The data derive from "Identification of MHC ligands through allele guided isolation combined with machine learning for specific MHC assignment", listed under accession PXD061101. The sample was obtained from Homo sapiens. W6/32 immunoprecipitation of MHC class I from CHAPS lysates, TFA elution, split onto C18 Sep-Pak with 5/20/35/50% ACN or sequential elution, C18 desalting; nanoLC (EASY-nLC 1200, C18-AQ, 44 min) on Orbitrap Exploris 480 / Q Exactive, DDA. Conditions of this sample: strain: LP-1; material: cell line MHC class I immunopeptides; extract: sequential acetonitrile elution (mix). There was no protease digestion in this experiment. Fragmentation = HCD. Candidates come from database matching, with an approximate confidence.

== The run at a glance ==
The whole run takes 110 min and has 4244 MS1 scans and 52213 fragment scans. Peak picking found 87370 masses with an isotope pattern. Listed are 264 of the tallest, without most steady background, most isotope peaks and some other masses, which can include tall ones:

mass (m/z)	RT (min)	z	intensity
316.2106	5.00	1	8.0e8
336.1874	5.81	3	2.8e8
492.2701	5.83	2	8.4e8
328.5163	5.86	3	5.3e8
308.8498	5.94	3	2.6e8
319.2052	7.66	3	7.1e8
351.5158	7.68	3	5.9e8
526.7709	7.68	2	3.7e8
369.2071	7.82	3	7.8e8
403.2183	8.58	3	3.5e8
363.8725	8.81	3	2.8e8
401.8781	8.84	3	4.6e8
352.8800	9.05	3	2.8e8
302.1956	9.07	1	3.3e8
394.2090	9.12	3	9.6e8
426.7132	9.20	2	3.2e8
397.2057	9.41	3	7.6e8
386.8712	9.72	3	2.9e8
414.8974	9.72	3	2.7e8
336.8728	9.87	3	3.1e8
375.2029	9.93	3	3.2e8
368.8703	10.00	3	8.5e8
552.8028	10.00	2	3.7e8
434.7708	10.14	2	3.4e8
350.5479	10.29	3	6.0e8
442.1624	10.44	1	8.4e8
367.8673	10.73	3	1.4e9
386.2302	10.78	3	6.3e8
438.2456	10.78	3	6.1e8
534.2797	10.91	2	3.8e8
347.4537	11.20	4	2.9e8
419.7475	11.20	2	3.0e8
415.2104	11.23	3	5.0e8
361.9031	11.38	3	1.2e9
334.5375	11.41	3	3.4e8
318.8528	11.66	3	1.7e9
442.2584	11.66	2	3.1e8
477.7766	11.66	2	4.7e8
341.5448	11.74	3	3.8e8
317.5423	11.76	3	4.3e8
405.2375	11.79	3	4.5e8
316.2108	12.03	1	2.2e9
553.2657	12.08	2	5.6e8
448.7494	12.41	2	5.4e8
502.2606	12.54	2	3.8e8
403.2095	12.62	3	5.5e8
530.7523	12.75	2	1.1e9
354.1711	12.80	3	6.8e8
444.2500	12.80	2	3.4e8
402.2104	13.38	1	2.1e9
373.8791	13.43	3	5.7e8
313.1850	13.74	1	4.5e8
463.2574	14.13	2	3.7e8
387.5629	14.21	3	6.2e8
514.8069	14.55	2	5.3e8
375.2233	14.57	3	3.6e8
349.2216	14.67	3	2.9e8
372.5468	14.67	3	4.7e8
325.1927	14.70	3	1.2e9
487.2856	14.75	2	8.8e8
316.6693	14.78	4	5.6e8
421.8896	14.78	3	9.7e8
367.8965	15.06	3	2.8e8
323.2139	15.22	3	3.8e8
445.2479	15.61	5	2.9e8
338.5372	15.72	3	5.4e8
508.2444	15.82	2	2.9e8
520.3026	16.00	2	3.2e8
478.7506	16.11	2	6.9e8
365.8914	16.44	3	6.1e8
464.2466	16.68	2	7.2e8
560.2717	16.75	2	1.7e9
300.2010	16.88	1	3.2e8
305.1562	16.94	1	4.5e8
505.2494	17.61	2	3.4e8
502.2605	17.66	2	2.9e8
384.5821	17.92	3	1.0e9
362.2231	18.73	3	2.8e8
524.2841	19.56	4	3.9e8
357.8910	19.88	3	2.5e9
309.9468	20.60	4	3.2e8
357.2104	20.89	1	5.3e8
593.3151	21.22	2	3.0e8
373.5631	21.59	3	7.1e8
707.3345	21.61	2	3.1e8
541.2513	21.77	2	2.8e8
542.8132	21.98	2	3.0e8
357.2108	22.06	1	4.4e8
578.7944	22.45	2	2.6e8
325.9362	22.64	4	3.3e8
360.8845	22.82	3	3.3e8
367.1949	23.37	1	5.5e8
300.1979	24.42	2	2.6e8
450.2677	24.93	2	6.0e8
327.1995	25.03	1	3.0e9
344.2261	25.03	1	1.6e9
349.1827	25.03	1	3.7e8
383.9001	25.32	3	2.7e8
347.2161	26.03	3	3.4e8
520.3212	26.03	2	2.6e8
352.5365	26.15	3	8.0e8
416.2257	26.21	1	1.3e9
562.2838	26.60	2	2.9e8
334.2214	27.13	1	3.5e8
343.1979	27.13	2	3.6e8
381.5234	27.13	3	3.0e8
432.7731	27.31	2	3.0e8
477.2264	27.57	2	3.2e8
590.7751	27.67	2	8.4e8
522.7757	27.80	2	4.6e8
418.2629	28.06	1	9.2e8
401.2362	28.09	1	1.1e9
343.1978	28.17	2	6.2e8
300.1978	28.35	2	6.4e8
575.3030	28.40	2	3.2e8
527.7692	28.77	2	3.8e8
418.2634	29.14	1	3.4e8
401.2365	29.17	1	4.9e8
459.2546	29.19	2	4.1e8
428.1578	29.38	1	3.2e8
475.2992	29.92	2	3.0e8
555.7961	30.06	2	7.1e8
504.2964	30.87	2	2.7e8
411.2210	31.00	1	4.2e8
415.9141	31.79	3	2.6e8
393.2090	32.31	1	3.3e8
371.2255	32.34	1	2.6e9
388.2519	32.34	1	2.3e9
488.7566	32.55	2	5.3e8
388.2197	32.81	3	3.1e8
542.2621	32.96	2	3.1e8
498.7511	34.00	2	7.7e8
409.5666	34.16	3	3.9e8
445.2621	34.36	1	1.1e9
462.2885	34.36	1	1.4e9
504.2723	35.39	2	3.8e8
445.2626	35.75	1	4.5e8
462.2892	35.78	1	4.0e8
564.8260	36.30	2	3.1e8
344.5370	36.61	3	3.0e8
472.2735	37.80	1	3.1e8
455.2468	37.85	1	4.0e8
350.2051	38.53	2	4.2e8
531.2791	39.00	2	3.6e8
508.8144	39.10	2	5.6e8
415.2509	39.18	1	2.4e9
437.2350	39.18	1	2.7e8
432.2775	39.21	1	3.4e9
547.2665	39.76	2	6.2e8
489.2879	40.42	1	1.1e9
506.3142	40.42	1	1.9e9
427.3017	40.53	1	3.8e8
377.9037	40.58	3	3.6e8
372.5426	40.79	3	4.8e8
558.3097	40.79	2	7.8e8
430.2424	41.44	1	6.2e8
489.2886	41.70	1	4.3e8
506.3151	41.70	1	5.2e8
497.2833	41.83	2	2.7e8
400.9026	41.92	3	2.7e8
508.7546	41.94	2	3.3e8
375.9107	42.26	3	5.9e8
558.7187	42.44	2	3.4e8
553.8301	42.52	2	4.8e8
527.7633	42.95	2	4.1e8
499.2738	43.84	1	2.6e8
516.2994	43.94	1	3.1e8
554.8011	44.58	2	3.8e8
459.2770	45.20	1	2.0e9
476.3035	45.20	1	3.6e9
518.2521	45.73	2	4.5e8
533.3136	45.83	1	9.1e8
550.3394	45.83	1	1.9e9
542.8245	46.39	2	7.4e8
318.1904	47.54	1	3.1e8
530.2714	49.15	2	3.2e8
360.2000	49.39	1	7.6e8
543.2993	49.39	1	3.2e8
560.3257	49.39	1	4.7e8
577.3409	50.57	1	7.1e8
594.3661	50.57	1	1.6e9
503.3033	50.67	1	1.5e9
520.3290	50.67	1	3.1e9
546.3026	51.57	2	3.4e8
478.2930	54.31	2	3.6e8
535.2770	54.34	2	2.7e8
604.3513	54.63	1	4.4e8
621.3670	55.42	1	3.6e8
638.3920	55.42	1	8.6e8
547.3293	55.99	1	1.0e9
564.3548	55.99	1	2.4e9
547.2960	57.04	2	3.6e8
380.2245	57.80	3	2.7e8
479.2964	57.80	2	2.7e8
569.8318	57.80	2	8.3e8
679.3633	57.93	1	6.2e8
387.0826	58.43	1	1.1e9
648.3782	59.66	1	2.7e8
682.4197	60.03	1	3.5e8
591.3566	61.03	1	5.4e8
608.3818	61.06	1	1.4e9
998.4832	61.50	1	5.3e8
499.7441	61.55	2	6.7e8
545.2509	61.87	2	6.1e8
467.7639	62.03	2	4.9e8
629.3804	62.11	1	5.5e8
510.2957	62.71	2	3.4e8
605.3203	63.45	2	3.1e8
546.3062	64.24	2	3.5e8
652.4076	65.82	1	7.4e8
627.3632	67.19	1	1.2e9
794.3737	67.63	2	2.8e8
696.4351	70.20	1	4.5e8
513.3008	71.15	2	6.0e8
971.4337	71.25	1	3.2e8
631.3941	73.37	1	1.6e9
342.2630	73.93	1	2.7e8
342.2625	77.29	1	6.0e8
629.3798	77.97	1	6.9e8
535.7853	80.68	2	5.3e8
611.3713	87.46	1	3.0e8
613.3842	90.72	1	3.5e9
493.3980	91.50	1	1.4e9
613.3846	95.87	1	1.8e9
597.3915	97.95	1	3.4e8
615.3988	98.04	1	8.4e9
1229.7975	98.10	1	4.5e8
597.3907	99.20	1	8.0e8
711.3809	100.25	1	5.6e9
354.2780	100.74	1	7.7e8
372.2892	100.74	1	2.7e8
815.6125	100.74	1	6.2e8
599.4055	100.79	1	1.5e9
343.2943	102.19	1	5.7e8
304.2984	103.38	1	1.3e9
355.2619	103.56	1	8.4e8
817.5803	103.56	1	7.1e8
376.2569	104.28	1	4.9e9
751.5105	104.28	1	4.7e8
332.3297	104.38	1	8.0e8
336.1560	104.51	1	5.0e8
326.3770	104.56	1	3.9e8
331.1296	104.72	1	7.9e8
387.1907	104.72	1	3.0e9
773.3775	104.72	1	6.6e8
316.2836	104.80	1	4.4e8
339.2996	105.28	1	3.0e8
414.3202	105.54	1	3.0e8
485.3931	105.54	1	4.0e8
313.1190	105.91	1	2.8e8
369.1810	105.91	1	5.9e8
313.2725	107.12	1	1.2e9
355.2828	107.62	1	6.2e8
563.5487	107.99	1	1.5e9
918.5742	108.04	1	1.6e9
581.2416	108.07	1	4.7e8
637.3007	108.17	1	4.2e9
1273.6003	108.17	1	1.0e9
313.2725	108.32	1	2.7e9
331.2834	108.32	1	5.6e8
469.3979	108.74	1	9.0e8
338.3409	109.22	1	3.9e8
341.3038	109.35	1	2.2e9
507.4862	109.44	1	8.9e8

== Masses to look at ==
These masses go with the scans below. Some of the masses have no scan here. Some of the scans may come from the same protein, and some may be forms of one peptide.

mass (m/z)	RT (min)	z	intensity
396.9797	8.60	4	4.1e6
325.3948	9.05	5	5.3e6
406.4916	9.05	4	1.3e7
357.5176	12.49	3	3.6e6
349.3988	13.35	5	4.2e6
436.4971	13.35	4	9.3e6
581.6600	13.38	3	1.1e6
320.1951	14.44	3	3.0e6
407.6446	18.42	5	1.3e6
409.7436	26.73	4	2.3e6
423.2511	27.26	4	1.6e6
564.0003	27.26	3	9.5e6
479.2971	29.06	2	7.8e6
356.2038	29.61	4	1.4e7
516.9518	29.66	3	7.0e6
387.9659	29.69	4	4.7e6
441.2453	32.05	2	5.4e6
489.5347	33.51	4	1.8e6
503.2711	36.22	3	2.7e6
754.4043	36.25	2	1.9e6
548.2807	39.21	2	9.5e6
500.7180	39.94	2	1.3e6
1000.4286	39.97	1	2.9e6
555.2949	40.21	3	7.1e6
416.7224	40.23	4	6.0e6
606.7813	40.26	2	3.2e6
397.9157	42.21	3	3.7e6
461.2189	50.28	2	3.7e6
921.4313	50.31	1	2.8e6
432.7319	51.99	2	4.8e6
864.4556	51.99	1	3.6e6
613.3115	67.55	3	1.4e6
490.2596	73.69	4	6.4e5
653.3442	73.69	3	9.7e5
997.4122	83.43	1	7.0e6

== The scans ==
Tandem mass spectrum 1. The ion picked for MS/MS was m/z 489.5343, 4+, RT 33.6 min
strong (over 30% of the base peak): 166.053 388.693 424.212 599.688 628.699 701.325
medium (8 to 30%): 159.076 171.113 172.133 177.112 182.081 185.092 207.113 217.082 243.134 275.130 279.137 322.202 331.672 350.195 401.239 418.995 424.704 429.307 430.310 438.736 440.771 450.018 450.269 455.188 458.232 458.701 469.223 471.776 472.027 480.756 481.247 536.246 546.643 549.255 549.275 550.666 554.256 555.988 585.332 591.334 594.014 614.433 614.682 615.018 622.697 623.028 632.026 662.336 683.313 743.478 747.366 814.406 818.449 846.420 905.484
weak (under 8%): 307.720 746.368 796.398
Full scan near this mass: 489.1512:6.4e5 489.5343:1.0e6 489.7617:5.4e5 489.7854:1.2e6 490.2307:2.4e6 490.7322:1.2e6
Plausible peptides:
1) ASFIRKASDVHEVRKVL (prob. 90%)
From: Pyruvate kinase PKM (PKM, P14618)
Identified fragments: 628.699 y16 3+ | 599.688 y15 3+ | 440.771 y7 2+ | 743.478 y6 | 550.666 y14 3+ | 471.776 y16 4+ | 159.076 b2 | 450.269 y15 4+ iso1 | 472.027 y16 4+ iso1 | 614.433 y5 | 591.334 y10 2+ | 450.018 y15 4+ | 307.720 y5 2+

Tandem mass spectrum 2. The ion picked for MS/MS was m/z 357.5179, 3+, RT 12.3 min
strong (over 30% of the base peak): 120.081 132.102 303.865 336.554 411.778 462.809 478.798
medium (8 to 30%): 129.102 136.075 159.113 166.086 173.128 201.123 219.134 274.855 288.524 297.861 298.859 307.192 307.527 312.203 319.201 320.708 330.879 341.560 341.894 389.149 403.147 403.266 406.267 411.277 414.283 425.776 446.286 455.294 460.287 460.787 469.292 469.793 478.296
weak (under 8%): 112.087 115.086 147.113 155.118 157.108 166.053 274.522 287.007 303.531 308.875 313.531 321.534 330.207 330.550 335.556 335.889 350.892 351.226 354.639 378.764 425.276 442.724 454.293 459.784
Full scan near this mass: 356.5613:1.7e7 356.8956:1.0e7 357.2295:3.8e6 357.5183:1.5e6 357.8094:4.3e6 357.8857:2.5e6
Plausible peptides:
1) SVRQPSLHM[+15.9949] (prob. 80%)
From: Metastasis-associated protein MTA1 (MTA1, Q13330) (or a close relative), if the peptide is right
Identified fragments: 159.113 a2 | 112.087 R-NH3 immonium | 442.724 y7 2+ | 166.053 y1

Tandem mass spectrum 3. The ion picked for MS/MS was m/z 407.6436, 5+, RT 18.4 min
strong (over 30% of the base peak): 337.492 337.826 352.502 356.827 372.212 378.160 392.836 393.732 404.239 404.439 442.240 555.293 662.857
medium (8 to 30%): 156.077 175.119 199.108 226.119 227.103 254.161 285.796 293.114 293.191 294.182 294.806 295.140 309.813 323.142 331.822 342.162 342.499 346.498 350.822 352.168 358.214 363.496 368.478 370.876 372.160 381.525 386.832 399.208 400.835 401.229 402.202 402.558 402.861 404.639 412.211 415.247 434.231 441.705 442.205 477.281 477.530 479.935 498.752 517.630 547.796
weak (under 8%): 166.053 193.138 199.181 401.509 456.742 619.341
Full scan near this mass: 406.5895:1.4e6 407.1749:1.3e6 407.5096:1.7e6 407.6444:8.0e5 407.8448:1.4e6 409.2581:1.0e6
Plausible peptides:
1) KNIKIISKIENHEGVRR (prob. 99%)
From: Pyruvate kinase PKM (PKM, P14618)
Identified fragments: 404.239 prec-NH3 5+ | 555.293 y9 2+ | 442.240 y11 3+ | 662.857 y11 2+ | 404.439 prec-NH3 5+ iso1 | 498.752 y8 2+ | 479.935 y12 3+ | 226.119 b2-NH3 | 175.119 y1 | 517.630 y13 3+ | 434.231 y7 2+ | 404.639 prec-NH3 5+ iso2 | 619.341 y10 2+

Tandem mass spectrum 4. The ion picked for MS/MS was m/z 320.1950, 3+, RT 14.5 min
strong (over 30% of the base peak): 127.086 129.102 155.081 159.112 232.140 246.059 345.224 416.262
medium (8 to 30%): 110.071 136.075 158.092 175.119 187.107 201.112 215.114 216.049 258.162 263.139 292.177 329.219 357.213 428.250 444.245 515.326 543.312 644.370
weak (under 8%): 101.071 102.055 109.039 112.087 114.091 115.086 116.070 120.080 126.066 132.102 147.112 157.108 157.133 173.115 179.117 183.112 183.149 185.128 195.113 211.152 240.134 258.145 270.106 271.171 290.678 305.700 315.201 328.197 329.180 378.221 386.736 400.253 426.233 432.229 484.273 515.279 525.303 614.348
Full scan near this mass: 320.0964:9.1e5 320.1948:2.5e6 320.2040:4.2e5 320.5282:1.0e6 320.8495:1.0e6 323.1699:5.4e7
Plausible peptides:
1) SVKEVALGR (prob. 99%)
From: Aftiphilin (AFTPH, Q6ULP2)
Identified fragments: 345.224 y3 | 232.140 y2 | 159.112 a2 | 416.262 y4 | 258.162 y7 3+ | 444.245 b4 | 175.119 y1 | 543.312 b5 | 215.114 y2-NH3 | 187.107 b2 | 644.370 y6 | 158.092 y1-NH3 | 428.250 int(KEVA) | 515.326 y5 | 357.213 int(VKE) | 386.736 y7 2+ | 112.087 R-NH3 immonium | 426.233 b4-H2O | 157.133 int(AL-CO) | 328.197 y3-NH3 | 240.134 int(KE-H2O) | 614.348 b6 | 173.115 y3 2+ | 185.128 int(AL) | 102.055 E immonium | 315.201 b3 | 525.303 b5-H2O | 258.145 int(KE) | 378.221 y7-NH3 2+ | 157.108 y1-H2O

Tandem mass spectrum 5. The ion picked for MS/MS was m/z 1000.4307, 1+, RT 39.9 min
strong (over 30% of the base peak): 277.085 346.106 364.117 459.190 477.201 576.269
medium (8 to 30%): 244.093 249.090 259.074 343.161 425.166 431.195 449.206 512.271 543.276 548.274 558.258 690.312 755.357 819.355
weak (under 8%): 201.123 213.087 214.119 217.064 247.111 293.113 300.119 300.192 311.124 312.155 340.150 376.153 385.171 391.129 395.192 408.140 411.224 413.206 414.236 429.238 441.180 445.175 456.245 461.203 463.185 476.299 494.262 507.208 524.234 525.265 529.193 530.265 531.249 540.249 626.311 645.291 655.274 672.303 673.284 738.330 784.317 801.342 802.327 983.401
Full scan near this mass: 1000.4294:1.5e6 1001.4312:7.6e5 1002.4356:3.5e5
Plausible peptides:
1) M[+15.9949]ESIVNEY (prob. 99%)
From: Sterile alpha motif domain-containing protein 9-like (SAMD9L, Q8IVG5)
Identified fragments: 459.190 b4-H2O | 277.085 b2 | 364.117 b3 | 477.201 b4 | 576.269 b5 | 449.206 a4 | 819.355 b7 | 244.093 int(NE) | 548.274 a5 | 343.161 int(VNE) | 558.258 b5-H2O | 512.271 b5-CH4SO | 755.357 b7-CH4SO | 249.090 a2 | 425.166 y3 | 690.312 b6 | 214.119 int(VN) | 802.327 b7-NH3 | 293.113 y2-H2O | 201.123 int(SI) | 524.234 y4 | 673.284 b6-NH3 | 311.124 y2 | 507.208 y4-NH3 | 801.342 b7-H2O | 413.206 b4-CH4SO | 456.245 int(IVNE) | 300.119 b3-CH4SO | 983.401 prec-NH3 | 213.087 b2-CH4SO | 414.236 int(SIVN) | 300.192 int(SIV) | 672.303 b6-H2O | 626.311 b6-CH4SO

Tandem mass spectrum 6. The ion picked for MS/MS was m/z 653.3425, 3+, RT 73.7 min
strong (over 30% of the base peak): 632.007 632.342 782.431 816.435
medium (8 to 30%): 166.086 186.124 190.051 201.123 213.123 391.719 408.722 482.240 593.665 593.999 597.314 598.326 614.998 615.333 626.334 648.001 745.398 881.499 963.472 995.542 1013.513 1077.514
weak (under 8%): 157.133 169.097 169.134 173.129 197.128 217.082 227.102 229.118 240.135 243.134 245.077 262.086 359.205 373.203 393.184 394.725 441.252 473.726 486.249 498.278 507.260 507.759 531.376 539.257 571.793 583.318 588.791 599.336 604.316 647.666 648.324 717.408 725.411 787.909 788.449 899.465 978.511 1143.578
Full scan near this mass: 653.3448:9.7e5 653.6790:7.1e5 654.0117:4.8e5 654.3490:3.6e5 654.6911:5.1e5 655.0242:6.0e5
Plausible peptides:
1) DLRVNFAM[+15.9949]NVGKARGFF (prob. 99%)
From: Pyruvate kinase PKM (PKM, P14618)
Identified fragments: 782.431 y7 | 632.342 prec-CH4SO 3+ iso1 | 632.007 prec-CH4SO 3+ | 816.435 b7 | 615.333 y16 3+ iso1 | 745.398 b6 | 598.326 b5 | 1077.514 b9 | 597.314 y5 | 614.998 y16 3+ | 995.542 y9 | 881.499 y8 | 201.123 a2 | 963.472 b8 | 482.240 b8 2+ | 186.124 int(GK) | 408.722 b7 2+ | 391.719 y7 2+ | 648.001 prec-NH3 3+ iso1 | 166.086 y1 | 1013.513 b9-CH4SO | 725.411 y6 | 717.408 a6 | 229.118 b2 | 647.666 prec-NH3 3+ | 978.511 y9-NH3 | 441.252 y8 2+ | 262.086 int(M[+15.9949]N) | 373.203 b6 2+ | 571.793 y10 2+ | 588.791 b10 2+ | 539.257 b9 2+ | 498.278 y9 2+ | 473.726 b8-NH3 2+

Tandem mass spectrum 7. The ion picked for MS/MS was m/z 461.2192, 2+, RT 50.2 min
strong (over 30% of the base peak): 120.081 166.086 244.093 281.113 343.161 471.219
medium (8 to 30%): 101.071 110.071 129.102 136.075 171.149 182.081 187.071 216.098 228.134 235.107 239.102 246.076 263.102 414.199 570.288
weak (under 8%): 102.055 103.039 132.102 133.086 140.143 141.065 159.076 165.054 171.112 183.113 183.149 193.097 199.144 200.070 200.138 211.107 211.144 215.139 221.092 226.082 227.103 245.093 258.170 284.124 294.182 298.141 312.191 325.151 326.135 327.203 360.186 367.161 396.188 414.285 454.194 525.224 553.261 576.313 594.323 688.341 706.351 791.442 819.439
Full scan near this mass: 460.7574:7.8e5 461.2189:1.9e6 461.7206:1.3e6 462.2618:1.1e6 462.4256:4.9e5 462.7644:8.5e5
Plausible peptides:
1) NEVQVADF (prob. 99%)
From: GDNF-inducible zinc finger protein 1 (GZF1, Q9H116)
Identified fragments: 166.086 y1 | 120.081 F immonium | 244.093 b2 | 343.161 b3 | 281.113 y2 | 471.219 b4 | 228.134 int(VQ) | 570.288 b5 | 187.071 int(AD) | 216.098 a2 | 263.102 y2-H2O | 414.199 int(QVAD) | 101.071 Q immonium | 454.194 b4-NH3 | 159.076 int(AD-CO) | 102.055 E immonium | 327.203 int(VQV) | 226.082 b2-H2O | 326.135 b3-NH3 | 200.138 int(VQ-CO) | 553.261 b5-NH3 | 325.151 b3-H2O | 171.112 int(VA)

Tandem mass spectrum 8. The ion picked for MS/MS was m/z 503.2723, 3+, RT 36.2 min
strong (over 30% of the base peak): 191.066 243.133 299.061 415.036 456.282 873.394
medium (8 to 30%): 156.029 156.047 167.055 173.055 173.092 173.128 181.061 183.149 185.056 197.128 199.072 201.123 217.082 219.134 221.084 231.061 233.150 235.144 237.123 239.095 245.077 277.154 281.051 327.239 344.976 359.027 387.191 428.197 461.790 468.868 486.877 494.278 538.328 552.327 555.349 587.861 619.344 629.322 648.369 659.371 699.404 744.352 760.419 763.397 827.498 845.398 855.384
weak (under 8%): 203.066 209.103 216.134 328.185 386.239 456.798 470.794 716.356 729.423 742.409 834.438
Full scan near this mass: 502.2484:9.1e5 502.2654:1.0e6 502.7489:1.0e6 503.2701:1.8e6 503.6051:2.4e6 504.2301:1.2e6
Plausible peptides:
1) KVVEVGSKIYVDDG (prob. 99%)
From: Pyruvate kinase PKM (PKM, P14618)
Identified fragments: 191.066 y2 | 456.282 b4 | 173.055 y2-H2O | 555.349 b5 | 552.327 b10 2+ | 659.371 b12 2+ | 538.328 b5-NH3 | 327.239 b3 | 827.498 b8 | 699.404 b7 | 461.790 b9-H2O 2+ | 328.185 int(VVE) | 470.794 b9 2+ | 386.239 int(GSKI)

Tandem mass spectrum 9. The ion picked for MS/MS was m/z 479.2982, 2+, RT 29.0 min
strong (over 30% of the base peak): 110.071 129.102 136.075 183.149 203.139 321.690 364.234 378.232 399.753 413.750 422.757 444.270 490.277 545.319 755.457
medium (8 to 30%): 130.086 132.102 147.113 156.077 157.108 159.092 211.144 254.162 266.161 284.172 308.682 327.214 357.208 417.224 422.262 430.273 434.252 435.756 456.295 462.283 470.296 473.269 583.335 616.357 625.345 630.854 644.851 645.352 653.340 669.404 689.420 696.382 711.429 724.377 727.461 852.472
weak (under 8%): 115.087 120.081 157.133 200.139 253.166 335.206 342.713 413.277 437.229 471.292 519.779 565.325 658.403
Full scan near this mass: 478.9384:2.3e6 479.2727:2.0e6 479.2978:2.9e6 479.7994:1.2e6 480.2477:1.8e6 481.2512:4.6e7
Plausible peptides:
1) RPYKPIAL (prob. 99%)
From: Metastasis-associated protein MTA1 (MTA1, Q13330)
Identified fragments: 136.075 Y immonium | 545.319 b4 | 378.232 b6 2+ | 203.139 y2 | 755.457 b6 | 321.690 b5 2+ | 413.750 b7 2+ | 132.102 y1 | 727.461 a6 | 625.345 b5-NH3 | 417.224 b3 | 254.162 b2 | 470.296 prec-H2O 2+ | 413.277 y4

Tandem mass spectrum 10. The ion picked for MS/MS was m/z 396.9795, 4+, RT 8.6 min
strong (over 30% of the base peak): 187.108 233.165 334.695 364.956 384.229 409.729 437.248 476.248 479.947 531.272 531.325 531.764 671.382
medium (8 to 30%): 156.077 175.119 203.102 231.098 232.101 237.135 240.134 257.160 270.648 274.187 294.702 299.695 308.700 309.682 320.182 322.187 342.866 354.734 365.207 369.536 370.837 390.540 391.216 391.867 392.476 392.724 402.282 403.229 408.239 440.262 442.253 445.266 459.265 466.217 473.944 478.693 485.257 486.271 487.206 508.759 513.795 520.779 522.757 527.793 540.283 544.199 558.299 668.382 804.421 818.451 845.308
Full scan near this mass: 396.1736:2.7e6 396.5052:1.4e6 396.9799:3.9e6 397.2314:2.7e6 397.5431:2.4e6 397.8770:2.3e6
Plausible peptides:
1) FIRKASDVHEVRK (prob. 99%)
From: Pyruvate kinase PKM (PKM, P14618)
Identified fragments: 479.947 y12 3+ | 384.229 y6 2+ | 531.325 y4 | 334.695 y5 2+ | 409.729 b7 2+ | 233.165 a2 | 476.248 y8-H2O 2+ | 402.282 y3 | 442.253 y11 3+ | 485.257 y8 2+ | 392.724 prec-NH3 4+ | 668.382 y5 | 527.793 b9 2+ | 308.700 b5 2+ | 392.476 prec-H2O 4+ | 520.779 y9 2+ | 299.695 b5-H2O 2+ | 818.451 b7 | 459.265 b8 2+ | 257.160 y4-H2O 2+

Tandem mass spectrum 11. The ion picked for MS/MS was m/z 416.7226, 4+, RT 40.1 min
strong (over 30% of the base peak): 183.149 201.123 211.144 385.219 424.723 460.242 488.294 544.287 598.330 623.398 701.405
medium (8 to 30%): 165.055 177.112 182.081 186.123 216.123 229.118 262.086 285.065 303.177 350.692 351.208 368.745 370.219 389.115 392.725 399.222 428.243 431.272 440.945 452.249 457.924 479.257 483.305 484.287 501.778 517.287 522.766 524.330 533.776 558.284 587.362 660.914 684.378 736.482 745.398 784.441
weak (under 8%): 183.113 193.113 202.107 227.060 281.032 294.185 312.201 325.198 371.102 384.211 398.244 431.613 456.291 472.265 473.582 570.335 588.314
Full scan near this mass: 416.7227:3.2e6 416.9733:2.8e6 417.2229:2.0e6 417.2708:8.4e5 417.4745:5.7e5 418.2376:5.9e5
Compared with scan 6, this peptide measures about 294.14 Da lighter. The peaks in common include that scan's b2, b5 and b6. Moved by the same mass, divided by the ion's charge: that scan's y5 to 303.177 (y3 here), y6 to 431.272 (y4 here), y7 to 488.294 (y5 here), y8 to 587.362 (y6 here), y8 2+ to 294.185 (y6 2+ here).
Plausible peptides:
1) DLRVNFAM[+15.9949]NVGKARG (prob. 99%)
From: Pyruvate kinase PKM (PKM, P14618)
Identified fragments: 488.294 y5 | 201.123 a2 | 460.242 y9 2+ | 424.723 y8 2+ | 598.330 b5 | 701.405 y7 | 385.219 b3 | 392.725 y8-CH4SO 2+ | 428.243 y9-CH4SO 2+ | 587.362 y6 | 303.177 y3 | 479.257 y13 3+ | 533.776 y10 2+ | 517.287 int(RVNF) | 351.208 y7 2+ | 484.287 b4 | 370.219 int(RVN) | 186.123 int(GK) | 431.272 y4 | 745.398 b6 | 684.378 y7-NH3 | 262.086 int(M[+15.9949]N) | 483.305 int(LRVN) | 229.118 b2 | 501.778 y10-CH4SO 2+ | 784.441 y8-CH4SO | 193.113 b3 2+ | 294.185 y6 2+ | 570.335 y6-NH3 | 456.291 a4

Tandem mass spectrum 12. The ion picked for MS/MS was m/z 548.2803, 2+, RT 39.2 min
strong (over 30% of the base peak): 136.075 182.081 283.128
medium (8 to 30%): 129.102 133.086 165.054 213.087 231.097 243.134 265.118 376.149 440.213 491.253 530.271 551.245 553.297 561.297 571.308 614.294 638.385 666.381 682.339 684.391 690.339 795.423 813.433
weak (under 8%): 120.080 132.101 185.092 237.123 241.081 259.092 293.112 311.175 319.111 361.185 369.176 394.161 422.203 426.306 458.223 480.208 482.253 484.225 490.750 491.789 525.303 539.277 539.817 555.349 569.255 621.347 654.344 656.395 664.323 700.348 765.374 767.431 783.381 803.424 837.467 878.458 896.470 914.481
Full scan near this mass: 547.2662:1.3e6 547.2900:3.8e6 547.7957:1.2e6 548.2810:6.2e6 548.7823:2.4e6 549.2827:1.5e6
Plausible peptides:
1) EEKALIETY (prob. 99%)
From: Outer kinetochore KNL1 complex subunit KNL1 (KNL1, Q8NG31)
Identified fragments: 182.081 y1 | 283.128 y2 | 136.075 Y immonium | 553.297 b5-H2O | 666.381 b6-H2O | 265.118 y2-H2O | 231.097 a2 | 440.213 b4-H2O | 571.308 b5 | 795.423 b7-H2O | 813.433 b7 | 684.391 b6 | 243.134 int(IE) | 394.161 y3-H2O | 369.176 b3-H2O | 656.395 a6 | 896.470 b8-H2O | 458.223 b4 | 914.481 b8 | 426.306 int(KALI) | 241.081 b2-H2O | 539.277 prec-H2O 2+ | 837.467 y7 | 259.092 b2

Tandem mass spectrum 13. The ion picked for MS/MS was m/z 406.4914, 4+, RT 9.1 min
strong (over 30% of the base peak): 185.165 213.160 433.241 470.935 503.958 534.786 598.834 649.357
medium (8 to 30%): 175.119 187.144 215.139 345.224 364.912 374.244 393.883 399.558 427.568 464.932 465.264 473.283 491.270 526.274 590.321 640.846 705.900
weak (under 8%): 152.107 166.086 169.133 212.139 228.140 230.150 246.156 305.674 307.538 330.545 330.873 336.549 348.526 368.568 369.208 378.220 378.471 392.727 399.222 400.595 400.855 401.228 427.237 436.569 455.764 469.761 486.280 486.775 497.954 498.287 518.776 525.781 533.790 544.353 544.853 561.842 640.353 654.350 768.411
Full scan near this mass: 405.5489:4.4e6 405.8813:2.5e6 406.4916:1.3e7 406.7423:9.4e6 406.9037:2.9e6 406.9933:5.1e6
Plausible peptides:
1) IVLTKSGRSAHQVAR (prob. 99%)
From: Pyruvate kinase PKM (PKM, P14618)
Identified fragments: 649.357 y12 2+ | 185.165 a2 | 534.786 y10 2+ | 598.834 y11 2+ | 470.935 y13 3+ | 433.241 y12 3+ | 503.958 y14 3+ | 213.160 b2 | 399.558 y11 3+ | 187.144 int(LT-CO) | 473.283 y4 | 491.270 y9 2+ | 175.119 y1 | 526.274 y10-NH3 2+ | 705.900 y13 2+ | 345.224 y3 | 640.846 y12-NH3 2+ | 590.321 y11-NH3 2+ | 215.139 int(LT) | 230.150 int(TK) | 640.353 y12-H2O 2+ | 246.156 y2 | 305.674 y5 2+ | 378.220 y14 4+ | 378.471 y14 4+ iso1 | 212.139 int(TK-H2O) | 768.411 y7 | 525.781 y10-H2O 2+

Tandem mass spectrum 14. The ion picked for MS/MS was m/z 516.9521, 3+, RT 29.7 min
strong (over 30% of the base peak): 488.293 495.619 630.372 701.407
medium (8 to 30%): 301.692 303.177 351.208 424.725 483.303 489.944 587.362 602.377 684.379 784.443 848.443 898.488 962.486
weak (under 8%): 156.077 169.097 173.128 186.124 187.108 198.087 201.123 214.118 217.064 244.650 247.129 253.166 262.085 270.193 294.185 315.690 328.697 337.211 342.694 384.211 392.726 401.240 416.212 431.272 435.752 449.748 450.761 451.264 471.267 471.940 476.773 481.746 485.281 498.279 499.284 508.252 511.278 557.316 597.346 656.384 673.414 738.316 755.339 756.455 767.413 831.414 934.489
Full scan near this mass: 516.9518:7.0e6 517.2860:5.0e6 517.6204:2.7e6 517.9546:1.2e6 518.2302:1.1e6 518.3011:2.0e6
Relative to scan 11, the neutral mass is about 115.03 Da lighter. Recurring here: that scan's y3, y4, y5, y6 and y6 2+. Moved by the same mass: scan 11's b3 to 270.193 (b2 here), b5 to 483.303 (b4 here), b6 to 630.372 (b5 here).
Plausible peptides:
1) LRVNFAM[+15.9949]NVGKARG (prob. 99%)
From: Pyruvate kinase PKM (PKM, P14618)
Identified fragments: 488.293 y5 | 701.407 b6 | 495.619 prec-CH4SO 3+ | 630.372 b5 | 848.443 b7 | 587.362 y6 | 962.486 b8 | 351.208 b6 2+ | 784.443 y8-CH4SO | 483.303 b4 | 424.725 b7 2+ | 684.379 b6-NH3 | 898.488 b8-CH4SO | 303.177 y3 | 602.377 a5 | 431.272 y4 | 186.124 int(GK) | 673.414 a6 | 244.650 y5 2+ | 294.185 y6 2+ | 416.212 b7-NH3 2+ | 511.278 prec-NH3 3+ | 342.694 b6-NH3 2+ | 315.690 b5 2+ | 253.166 b2-NH3 | 471.267 y5-NH3 | 262.085 int(M[+15.9949]N) | 831.414 b7-NH3 | 270.193 b2 | 214.118 int(VN) | 481.746 b8 2+ | 934.489 a8

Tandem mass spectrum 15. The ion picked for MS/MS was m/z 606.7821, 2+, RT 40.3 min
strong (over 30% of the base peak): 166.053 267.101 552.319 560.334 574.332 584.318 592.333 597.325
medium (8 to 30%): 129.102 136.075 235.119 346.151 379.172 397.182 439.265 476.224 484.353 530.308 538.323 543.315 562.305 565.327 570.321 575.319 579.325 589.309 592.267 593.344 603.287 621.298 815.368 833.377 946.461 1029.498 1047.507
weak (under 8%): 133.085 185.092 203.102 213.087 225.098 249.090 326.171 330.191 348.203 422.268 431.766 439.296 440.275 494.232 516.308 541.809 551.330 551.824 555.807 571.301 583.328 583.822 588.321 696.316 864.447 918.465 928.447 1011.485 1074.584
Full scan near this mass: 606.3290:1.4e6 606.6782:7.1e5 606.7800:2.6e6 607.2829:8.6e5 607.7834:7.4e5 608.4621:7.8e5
Plausible peptides:
1) HPEGSLPDLTM[+15.9949] (prob. 99%)
From: Piezo-type mechanosensitive ion channel component 2 (PIEZO2, Q9H5I5)
Identified fragments: 166.053 y1 | 267.101 y2 | 235.119 b2 | 833.377 b8 | 946.461 b9 | 621.298 b6 | 815.368 b8-H2O | 603.287 b6-H2O | 1029.498 b10-H2O | 346.151 b3-H2O | 1047.507 b10 | 592.267 y5 | 928.447 b9-H2O | 249.090 y2-H2O | 918.465 a9 | 203.102 y2-CH4SO | 326.171 int(LPD)

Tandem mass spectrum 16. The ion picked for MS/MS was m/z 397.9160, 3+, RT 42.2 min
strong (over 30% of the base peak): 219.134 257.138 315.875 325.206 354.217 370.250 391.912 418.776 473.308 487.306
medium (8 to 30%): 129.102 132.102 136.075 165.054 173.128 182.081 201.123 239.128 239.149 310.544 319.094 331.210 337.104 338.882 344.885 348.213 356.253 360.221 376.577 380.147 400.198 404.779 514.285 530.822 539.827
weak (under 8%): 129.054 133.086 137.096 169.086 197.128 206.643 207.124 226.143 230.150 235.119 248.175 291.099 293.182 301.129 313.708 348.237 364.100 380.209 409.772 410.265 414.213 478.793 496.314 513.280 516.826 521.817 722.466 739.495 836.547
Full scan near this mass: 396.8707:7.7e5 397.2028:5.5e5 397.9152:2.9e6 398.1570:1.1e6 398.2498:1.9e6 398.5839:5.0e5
Plausible peptides:
1) RVRLTLPHSI (prob. 99%)
From: Ribosomal L1 domain-containing protein 1 (RSL1D1, O76021)
Identified fragments: 418.776 b7 2+ | 391.912 prec-H2O 3+ | 487.306 b8 2+ | 370.250 b6 2+ | 219.134 y2 | 132.102 y1 | 239.149 b2-NH3 | 530.822 b9 2+ | 201.123 y2-H2O | 722.466 b6-NH3 | 409.772 b7-H2O 2+ | 836.547 b7 | 313.708 b5 2+ | 521.817 b9-H2O 2+ | 478.793 b8-NH3 2+ | 206.643 b3 2+ | 410.265 b7-NH3 2+ | 739.495 b6

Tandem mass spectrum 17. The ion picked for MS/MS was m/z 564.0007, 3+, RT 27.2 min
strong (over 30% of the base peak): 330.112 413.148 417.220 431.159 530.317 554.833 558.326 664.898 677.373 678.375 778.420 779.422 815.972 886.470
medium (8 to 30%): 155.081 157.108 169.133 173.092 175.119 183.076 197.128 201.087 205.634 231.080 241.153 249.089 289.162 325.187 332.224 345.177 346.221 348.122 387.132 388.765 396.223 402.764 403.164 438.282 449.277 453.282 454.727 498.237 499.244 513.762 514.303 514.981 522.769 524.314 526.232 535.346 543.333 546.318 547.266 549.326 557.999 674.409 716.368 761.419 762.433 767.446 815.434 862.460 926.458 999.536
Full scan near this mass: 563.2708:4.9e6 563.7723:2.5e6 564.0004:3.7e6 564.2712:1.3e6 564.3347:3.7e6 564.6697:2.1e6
Plausible peptides:
1) RPRAPIIAVTRNPQT (prob. 99%)
From: Pyruvate kinase PKM (PKM, P14618)
Identified fragments: 558.326 prec-NH3 3+ | 664.898 b12-NH3 2+ | 886.470 y8 | 767.446 y14 2+ | 716.368 y6 | 674.409 b6-NH3 | 815.434 y7 | 402.764 b7 2+ | 557.999 prec-H2O 3+ | 438.282 b8 2+ | 345.177 y3 | 241.153 b4 2+ | 346.221 b6 2+ | 205.634 b3 2+

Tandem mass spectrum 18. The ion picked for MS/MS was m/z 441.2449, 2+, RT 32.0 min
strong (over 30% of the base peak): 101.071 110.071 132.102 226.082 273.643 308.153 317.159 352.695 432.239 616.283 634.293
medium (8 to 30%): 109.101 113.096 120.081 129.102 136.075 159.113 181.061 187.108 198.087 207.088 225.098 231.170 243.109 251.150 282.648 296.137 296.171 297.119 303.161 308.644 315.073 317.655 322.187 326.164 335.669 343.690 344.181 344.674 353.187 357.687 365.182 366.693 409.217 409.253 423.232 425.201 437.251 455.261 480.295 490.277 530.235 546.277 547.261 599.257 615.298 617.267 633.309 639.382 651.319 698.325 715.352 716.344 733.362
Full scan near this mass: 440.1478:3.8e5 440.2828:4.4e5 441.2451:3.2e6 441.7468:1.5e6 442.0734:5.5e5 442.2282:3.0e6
Plausible peptides:
1) QNAIHSVL (prob. 99%)
From: Sterile alpha motif domain-containing protein 9-like (SAMD9L, Q8IVG5)
Identified fragments: 132.102 y1 | 317.159 b6-H2O 2+ | 110.071 H immonium | 273.643 b5-H2O 2+ | 634.293 b6-NH3 | 226.082 b2-NH3 | 101.071 a1 | 432.239 prec-H2O 2+ | 409.217 b4-H2O | 159.113 int(SV-CO) | 547.261 b5-NH3 | 225.098 b2-H2O | 455.261 y4 | 187.108 int(SV) | 366.693 b7-H2O 2+ | 326.164 b6 2+ | 633.309 b6-H2O | 231.170 y2 | 297.119 b3-NH3 | 733.362 b7-NH3 | 639.382 y6 | 546.277 b5-H2O | 282.648 b5 2+ | 437.251 y4-H2O | 243.109 b2 | 322.187 int(AIH) | 251.150 int(IH) | 296.137 b3-H2O | 651.319 b6

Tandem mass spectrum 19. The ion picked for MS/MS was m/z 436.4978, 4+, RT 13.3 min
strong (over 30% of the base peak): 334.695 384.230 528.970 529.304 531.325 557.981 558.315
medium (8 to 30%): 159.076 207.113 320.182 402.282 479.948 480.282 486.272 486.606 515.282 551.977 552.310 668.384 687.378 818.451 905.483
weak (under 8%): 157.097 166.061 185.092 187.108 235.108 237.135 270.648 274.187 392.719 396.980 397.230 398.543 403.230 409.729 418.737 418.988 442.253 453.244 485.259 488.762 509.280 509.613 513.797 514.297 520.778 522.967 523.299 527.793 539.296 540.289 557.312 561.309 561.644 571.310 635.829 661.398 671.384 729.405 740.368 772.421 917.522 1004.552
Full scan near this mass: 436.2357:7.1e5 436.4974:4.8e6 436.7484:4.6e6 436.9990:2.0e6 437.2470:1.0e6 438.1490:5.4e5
Against scan 10, this peptide measures about 158.07 Da heavier. Recurring here: scan 10's y4, y5, y5 2+, y6 2+, y8 2+, y9 2+, y11 3+ and y12 3+. Shifted by that mass, divided by the ion's charge: that scan's b7 2+ to 488.762 (b9 2+ here).
Plausible peptides:
1) ASFIRKASDVHEVRK (prob. 99%)
From: Pyruvate kinase PKM (PKM, P14618)
Identified fragments: 558.315 y14 3+ iso1 | 557.981 y14 3+ | 529.304 y13 3+ iso1 | 528.970 y13 3+ | 384.230 y6 2+ | 334.695 y5 2+ | 531.325 y4 | 159.076 b2 | 668.384 y5 | 480.282 y12 3+ iso1 | 479.948 y12 3+ | 402.282 y3 | 207.113 int(SF-CO) | 488.762 b9 2+ | 397.230 y13 4+ iso1 | 237.135 int(VH) | 418.988 y14 4+ iso1 | 396.980 y13 4+ | 418.737 y14 4+ | 514.297 y4-NH3 | 485.259 y8 2+ | 520.778 y9 2+ | 442.253 y11 3+ | 235.108 int(SF)

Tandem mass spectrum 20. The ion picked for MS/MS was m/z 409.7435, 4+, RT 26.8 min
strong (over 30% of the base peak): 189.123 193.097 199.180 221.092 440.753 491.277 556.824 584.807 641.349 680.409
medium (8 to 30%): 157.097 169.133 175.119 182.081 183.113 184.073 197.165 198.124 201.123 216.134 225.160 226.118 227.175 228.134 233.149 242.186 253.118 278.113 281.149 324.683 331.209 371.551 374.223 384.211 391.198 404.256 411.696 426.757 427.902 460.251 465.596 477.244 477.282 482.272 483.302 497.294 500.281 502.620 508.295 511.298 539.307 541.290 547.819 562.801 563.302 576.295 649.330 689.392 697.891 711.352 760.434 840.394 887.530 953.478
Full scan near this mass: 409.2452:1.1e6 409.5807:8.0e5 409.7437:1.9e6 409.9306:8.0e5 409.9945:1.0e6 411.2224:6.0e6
Plausible peptides:
1) IKIISKIENHEGVR (prob. 99%)
From: Pyruvate kinase PKM (PKM, P14618)
Identified fragments: 584.807 y10 2+ | 641.349 y11 2+ | 508.295 y13 3+ | 840.394 y7 | 331.209 y3 | 465.596 y12 3+ | 477.244 y8 2+ | 460.251 y4 | 175.119 y1 | 953.478 y8 | 541.290 y9 2+ | 711.352 y6 | 169.133 b3-H2O 2+ | 576.295 y10-NH3 2+ | 411.696 y7-H2O 2+ | 242.186 b2 | 697.891 y12 2+ | 225.160 b2-NH3 | 427.902 y11 3+

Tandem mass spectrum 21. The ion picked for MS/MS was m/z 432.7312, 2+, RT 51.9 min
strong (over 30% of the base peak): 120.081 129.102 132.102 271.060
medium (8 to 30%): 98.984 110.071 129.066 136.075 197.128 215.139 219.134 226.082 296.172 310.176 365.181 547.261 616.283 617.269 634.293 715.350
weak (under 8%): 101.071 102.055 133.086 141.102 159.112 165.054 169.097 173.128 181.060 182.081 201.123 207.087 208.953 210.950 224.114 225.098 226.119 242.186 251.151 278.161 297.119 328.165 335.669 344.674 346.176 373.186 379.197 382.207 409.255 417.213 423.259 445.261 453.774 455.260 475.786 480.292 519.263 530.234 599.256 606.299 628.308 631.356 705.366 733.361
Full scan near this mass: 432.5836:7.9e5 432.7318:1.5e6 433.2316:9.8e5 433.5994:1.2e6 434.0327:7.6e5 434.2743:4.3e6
Relative to scan 18, this peptide measures about 17.03 Da lighter. Shared peaks include scan 18's y1 and y4. Shifted by that mass: that scan's b2 to 226.082, b6 to 634.293.
Plausible peptides:
1) [-17.0265]-QNAIHSVL (prob. 99%)
From: Sterile alpha motif domain-containing protein 9-like (SAMD9L, Q8IVG5)
Identified fragments: 132.102 y1 | 616.283 b6-H2O | 634.293 b6 | 715.350 b7-H2O | 110.071 H immonium | 547.261 b5 | 226.082 b2 | 617.269 b6-NH3 | 297.119 b3 | 733.361 b7 | 519.263 a5 | 530.234 b5-NH3 | 606.299 a6 | 101.071 Q immonium | 705.366 a7 | 455.260 y4

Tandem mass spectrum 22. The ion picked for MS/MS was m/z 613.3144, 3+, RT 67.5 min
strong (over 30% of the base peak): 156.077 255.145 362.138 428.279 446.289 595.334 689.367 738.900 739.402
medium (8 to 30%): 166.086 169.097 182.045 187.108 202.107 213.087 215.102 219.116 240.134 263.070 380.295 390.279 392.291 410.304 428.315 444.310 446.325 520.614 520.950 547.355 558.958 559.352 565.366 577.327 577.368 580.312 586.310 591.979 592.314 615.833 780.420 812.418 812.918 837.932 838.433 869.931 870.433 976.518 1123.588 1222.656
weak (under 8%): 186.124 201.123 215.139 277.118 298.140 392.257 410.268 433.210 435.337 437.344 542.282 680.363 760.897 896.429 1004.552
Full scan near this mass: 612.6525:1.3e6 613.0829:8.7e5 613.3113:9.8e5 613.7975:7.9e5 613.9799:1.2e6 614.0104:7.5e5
Plausible peptides:
1) VDM[+15.9949]VFASFIRKASDVH (prob. 99%)
From: Pyruvate kinase PKM (PKM, P14618)
Identified fragments: 156.077 y1 | 689.367 y12 2+ | 362.138 b3 | 255.145 y2 | 739.402 y13 2+ iso1 | 738.900 y13 2+ | 615.833 y11 2+ | 870.433 y15 2+ iso1 | 869.931 y15 2+ | 838.433 y15-CH4SO 2+ iso1 | 187.108 a2 | 592.314 prec-CH4SO 3+ iso1 | 812.918 y14 2+ iso1 | 215.102 b2 | 812.418 y14 2+ | 837.932 y15-CH4SO 2+ | 591.979 prec-CH4SO 3+ | 580.312 y10 2+ | 780.420 y14-CH4SO 2+ | 680.363 y12-H2O 2+ | 298.140 b3-CH4SO

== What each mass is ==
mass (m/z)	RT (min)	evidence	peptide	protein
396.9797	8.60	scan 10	FIRKASDVHEVRK	PKM
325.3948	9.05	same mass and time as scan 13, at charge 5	IVLTKSGRSAHQVAR	PKM
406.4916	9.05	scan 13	IVLTKSGRSAHQVAR	PKM
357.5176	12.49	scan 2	SVRQPSLHM[+15.9949] (uncertain)	MTA1 (or a close relative), if the peptide is right
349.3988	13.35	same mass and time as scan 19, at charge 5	ASFIRKASDVHEVRK	PKM
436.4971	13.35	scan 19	ASFIRKASDVHEVRK	PKM
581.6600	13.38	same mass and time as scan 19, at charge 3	ASFIRKASDVHEVRK	PKM
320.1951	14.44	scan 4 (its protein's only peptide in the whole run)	SVKEVALGR	AFTPH (rests on one peptide)
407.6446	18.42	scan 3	KNIKIISKIENHEGVRR	PKM
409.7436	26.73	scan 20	IKIISKIENHEGVR	PKM
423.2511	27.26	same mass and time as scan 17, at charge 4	RPRAPIIAVTRNPQT	PKM
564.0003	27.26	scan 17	RPRAPIIAVTRNPQT	PKM
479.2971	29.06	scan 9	RPYKPIAL	MTA1
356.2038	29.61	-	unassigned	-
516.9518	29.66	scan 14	LRVNFAM[+15.9949]NVGKARG	PKM
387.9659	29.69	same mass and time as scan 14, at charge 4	LRVNFAM[+15.9949]NVGKARG	PKM
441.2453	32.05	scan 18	QNAIHSVL	SAMD9L
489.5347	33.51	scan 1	ASFIRKASDVHEVRKVL	PKM
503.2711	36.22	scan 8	KVVEVGSKIYVDDG	PKM
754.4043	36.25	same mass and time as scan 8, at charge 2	KVVEVGSKIYVDDG	PKM
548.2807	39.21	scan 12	EEKALIETY	KNL1
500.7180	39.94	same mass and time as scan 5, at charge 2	M[+15.9949]ESIVNEY	SAMD9L
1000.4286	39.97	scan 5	M[+15.9949]ESIVNEY	SAMD9L
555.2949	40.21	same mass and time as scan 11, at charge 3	DLRVNFAM[+15.9949]NVGKARG	PKM
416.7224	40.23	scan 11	DLRVNFAM[+15.9949]NVGKARG	PKM
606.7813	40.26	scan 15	HPEGSLPDLTM[+15.9949]	PIEZO2
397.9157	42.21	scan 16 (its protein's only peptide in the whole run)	RVRLTLPHSI	RSL1D1 (rests on one peptide)
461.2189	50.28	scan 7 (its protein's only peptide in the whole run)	NEVQVADF	GZF1 (rests on one peptide)
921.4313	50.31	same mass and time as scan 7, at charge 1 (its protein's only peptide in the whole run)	NEVQVADF	GZF1 (rests on one peptide)
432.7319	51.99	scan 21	[-17.0265]-QNAIHSVL	SAMD9L
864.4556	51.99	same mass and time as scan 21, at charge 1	[-17.0265]-QNAIHSVL	SAMD9L
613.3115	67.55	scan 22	VDM[+15.9949]VFASFIRKASDVH	PKM
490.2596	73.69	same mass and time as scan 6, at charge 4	DLRVNFAM[+15.9949]NVGKARGFF	PKM
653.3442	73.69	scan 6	DLRVNFAM[+15.9949]NVGKARGFF	PKM
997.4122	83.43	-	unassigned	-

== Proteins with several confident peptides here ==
- Scans 1, 3, 6, 8, 10, 11, 13, 14, 17, 19, 20 and 22: 12 peptides of Pyruvate kinase PKM (PKM, P14618). These scans cover residues 166-179, 237-258, 263-279, 429-443, 445-459 and 487-503 of its 531 residues.
- Scans 5, 18 and 21: 2 peptides of Sterile alpha motif domain-containing protein 9-like (SAMD9L, Q8IVG5). These scans cover residues 815-822 and 1357-1364 of its 1584 residues.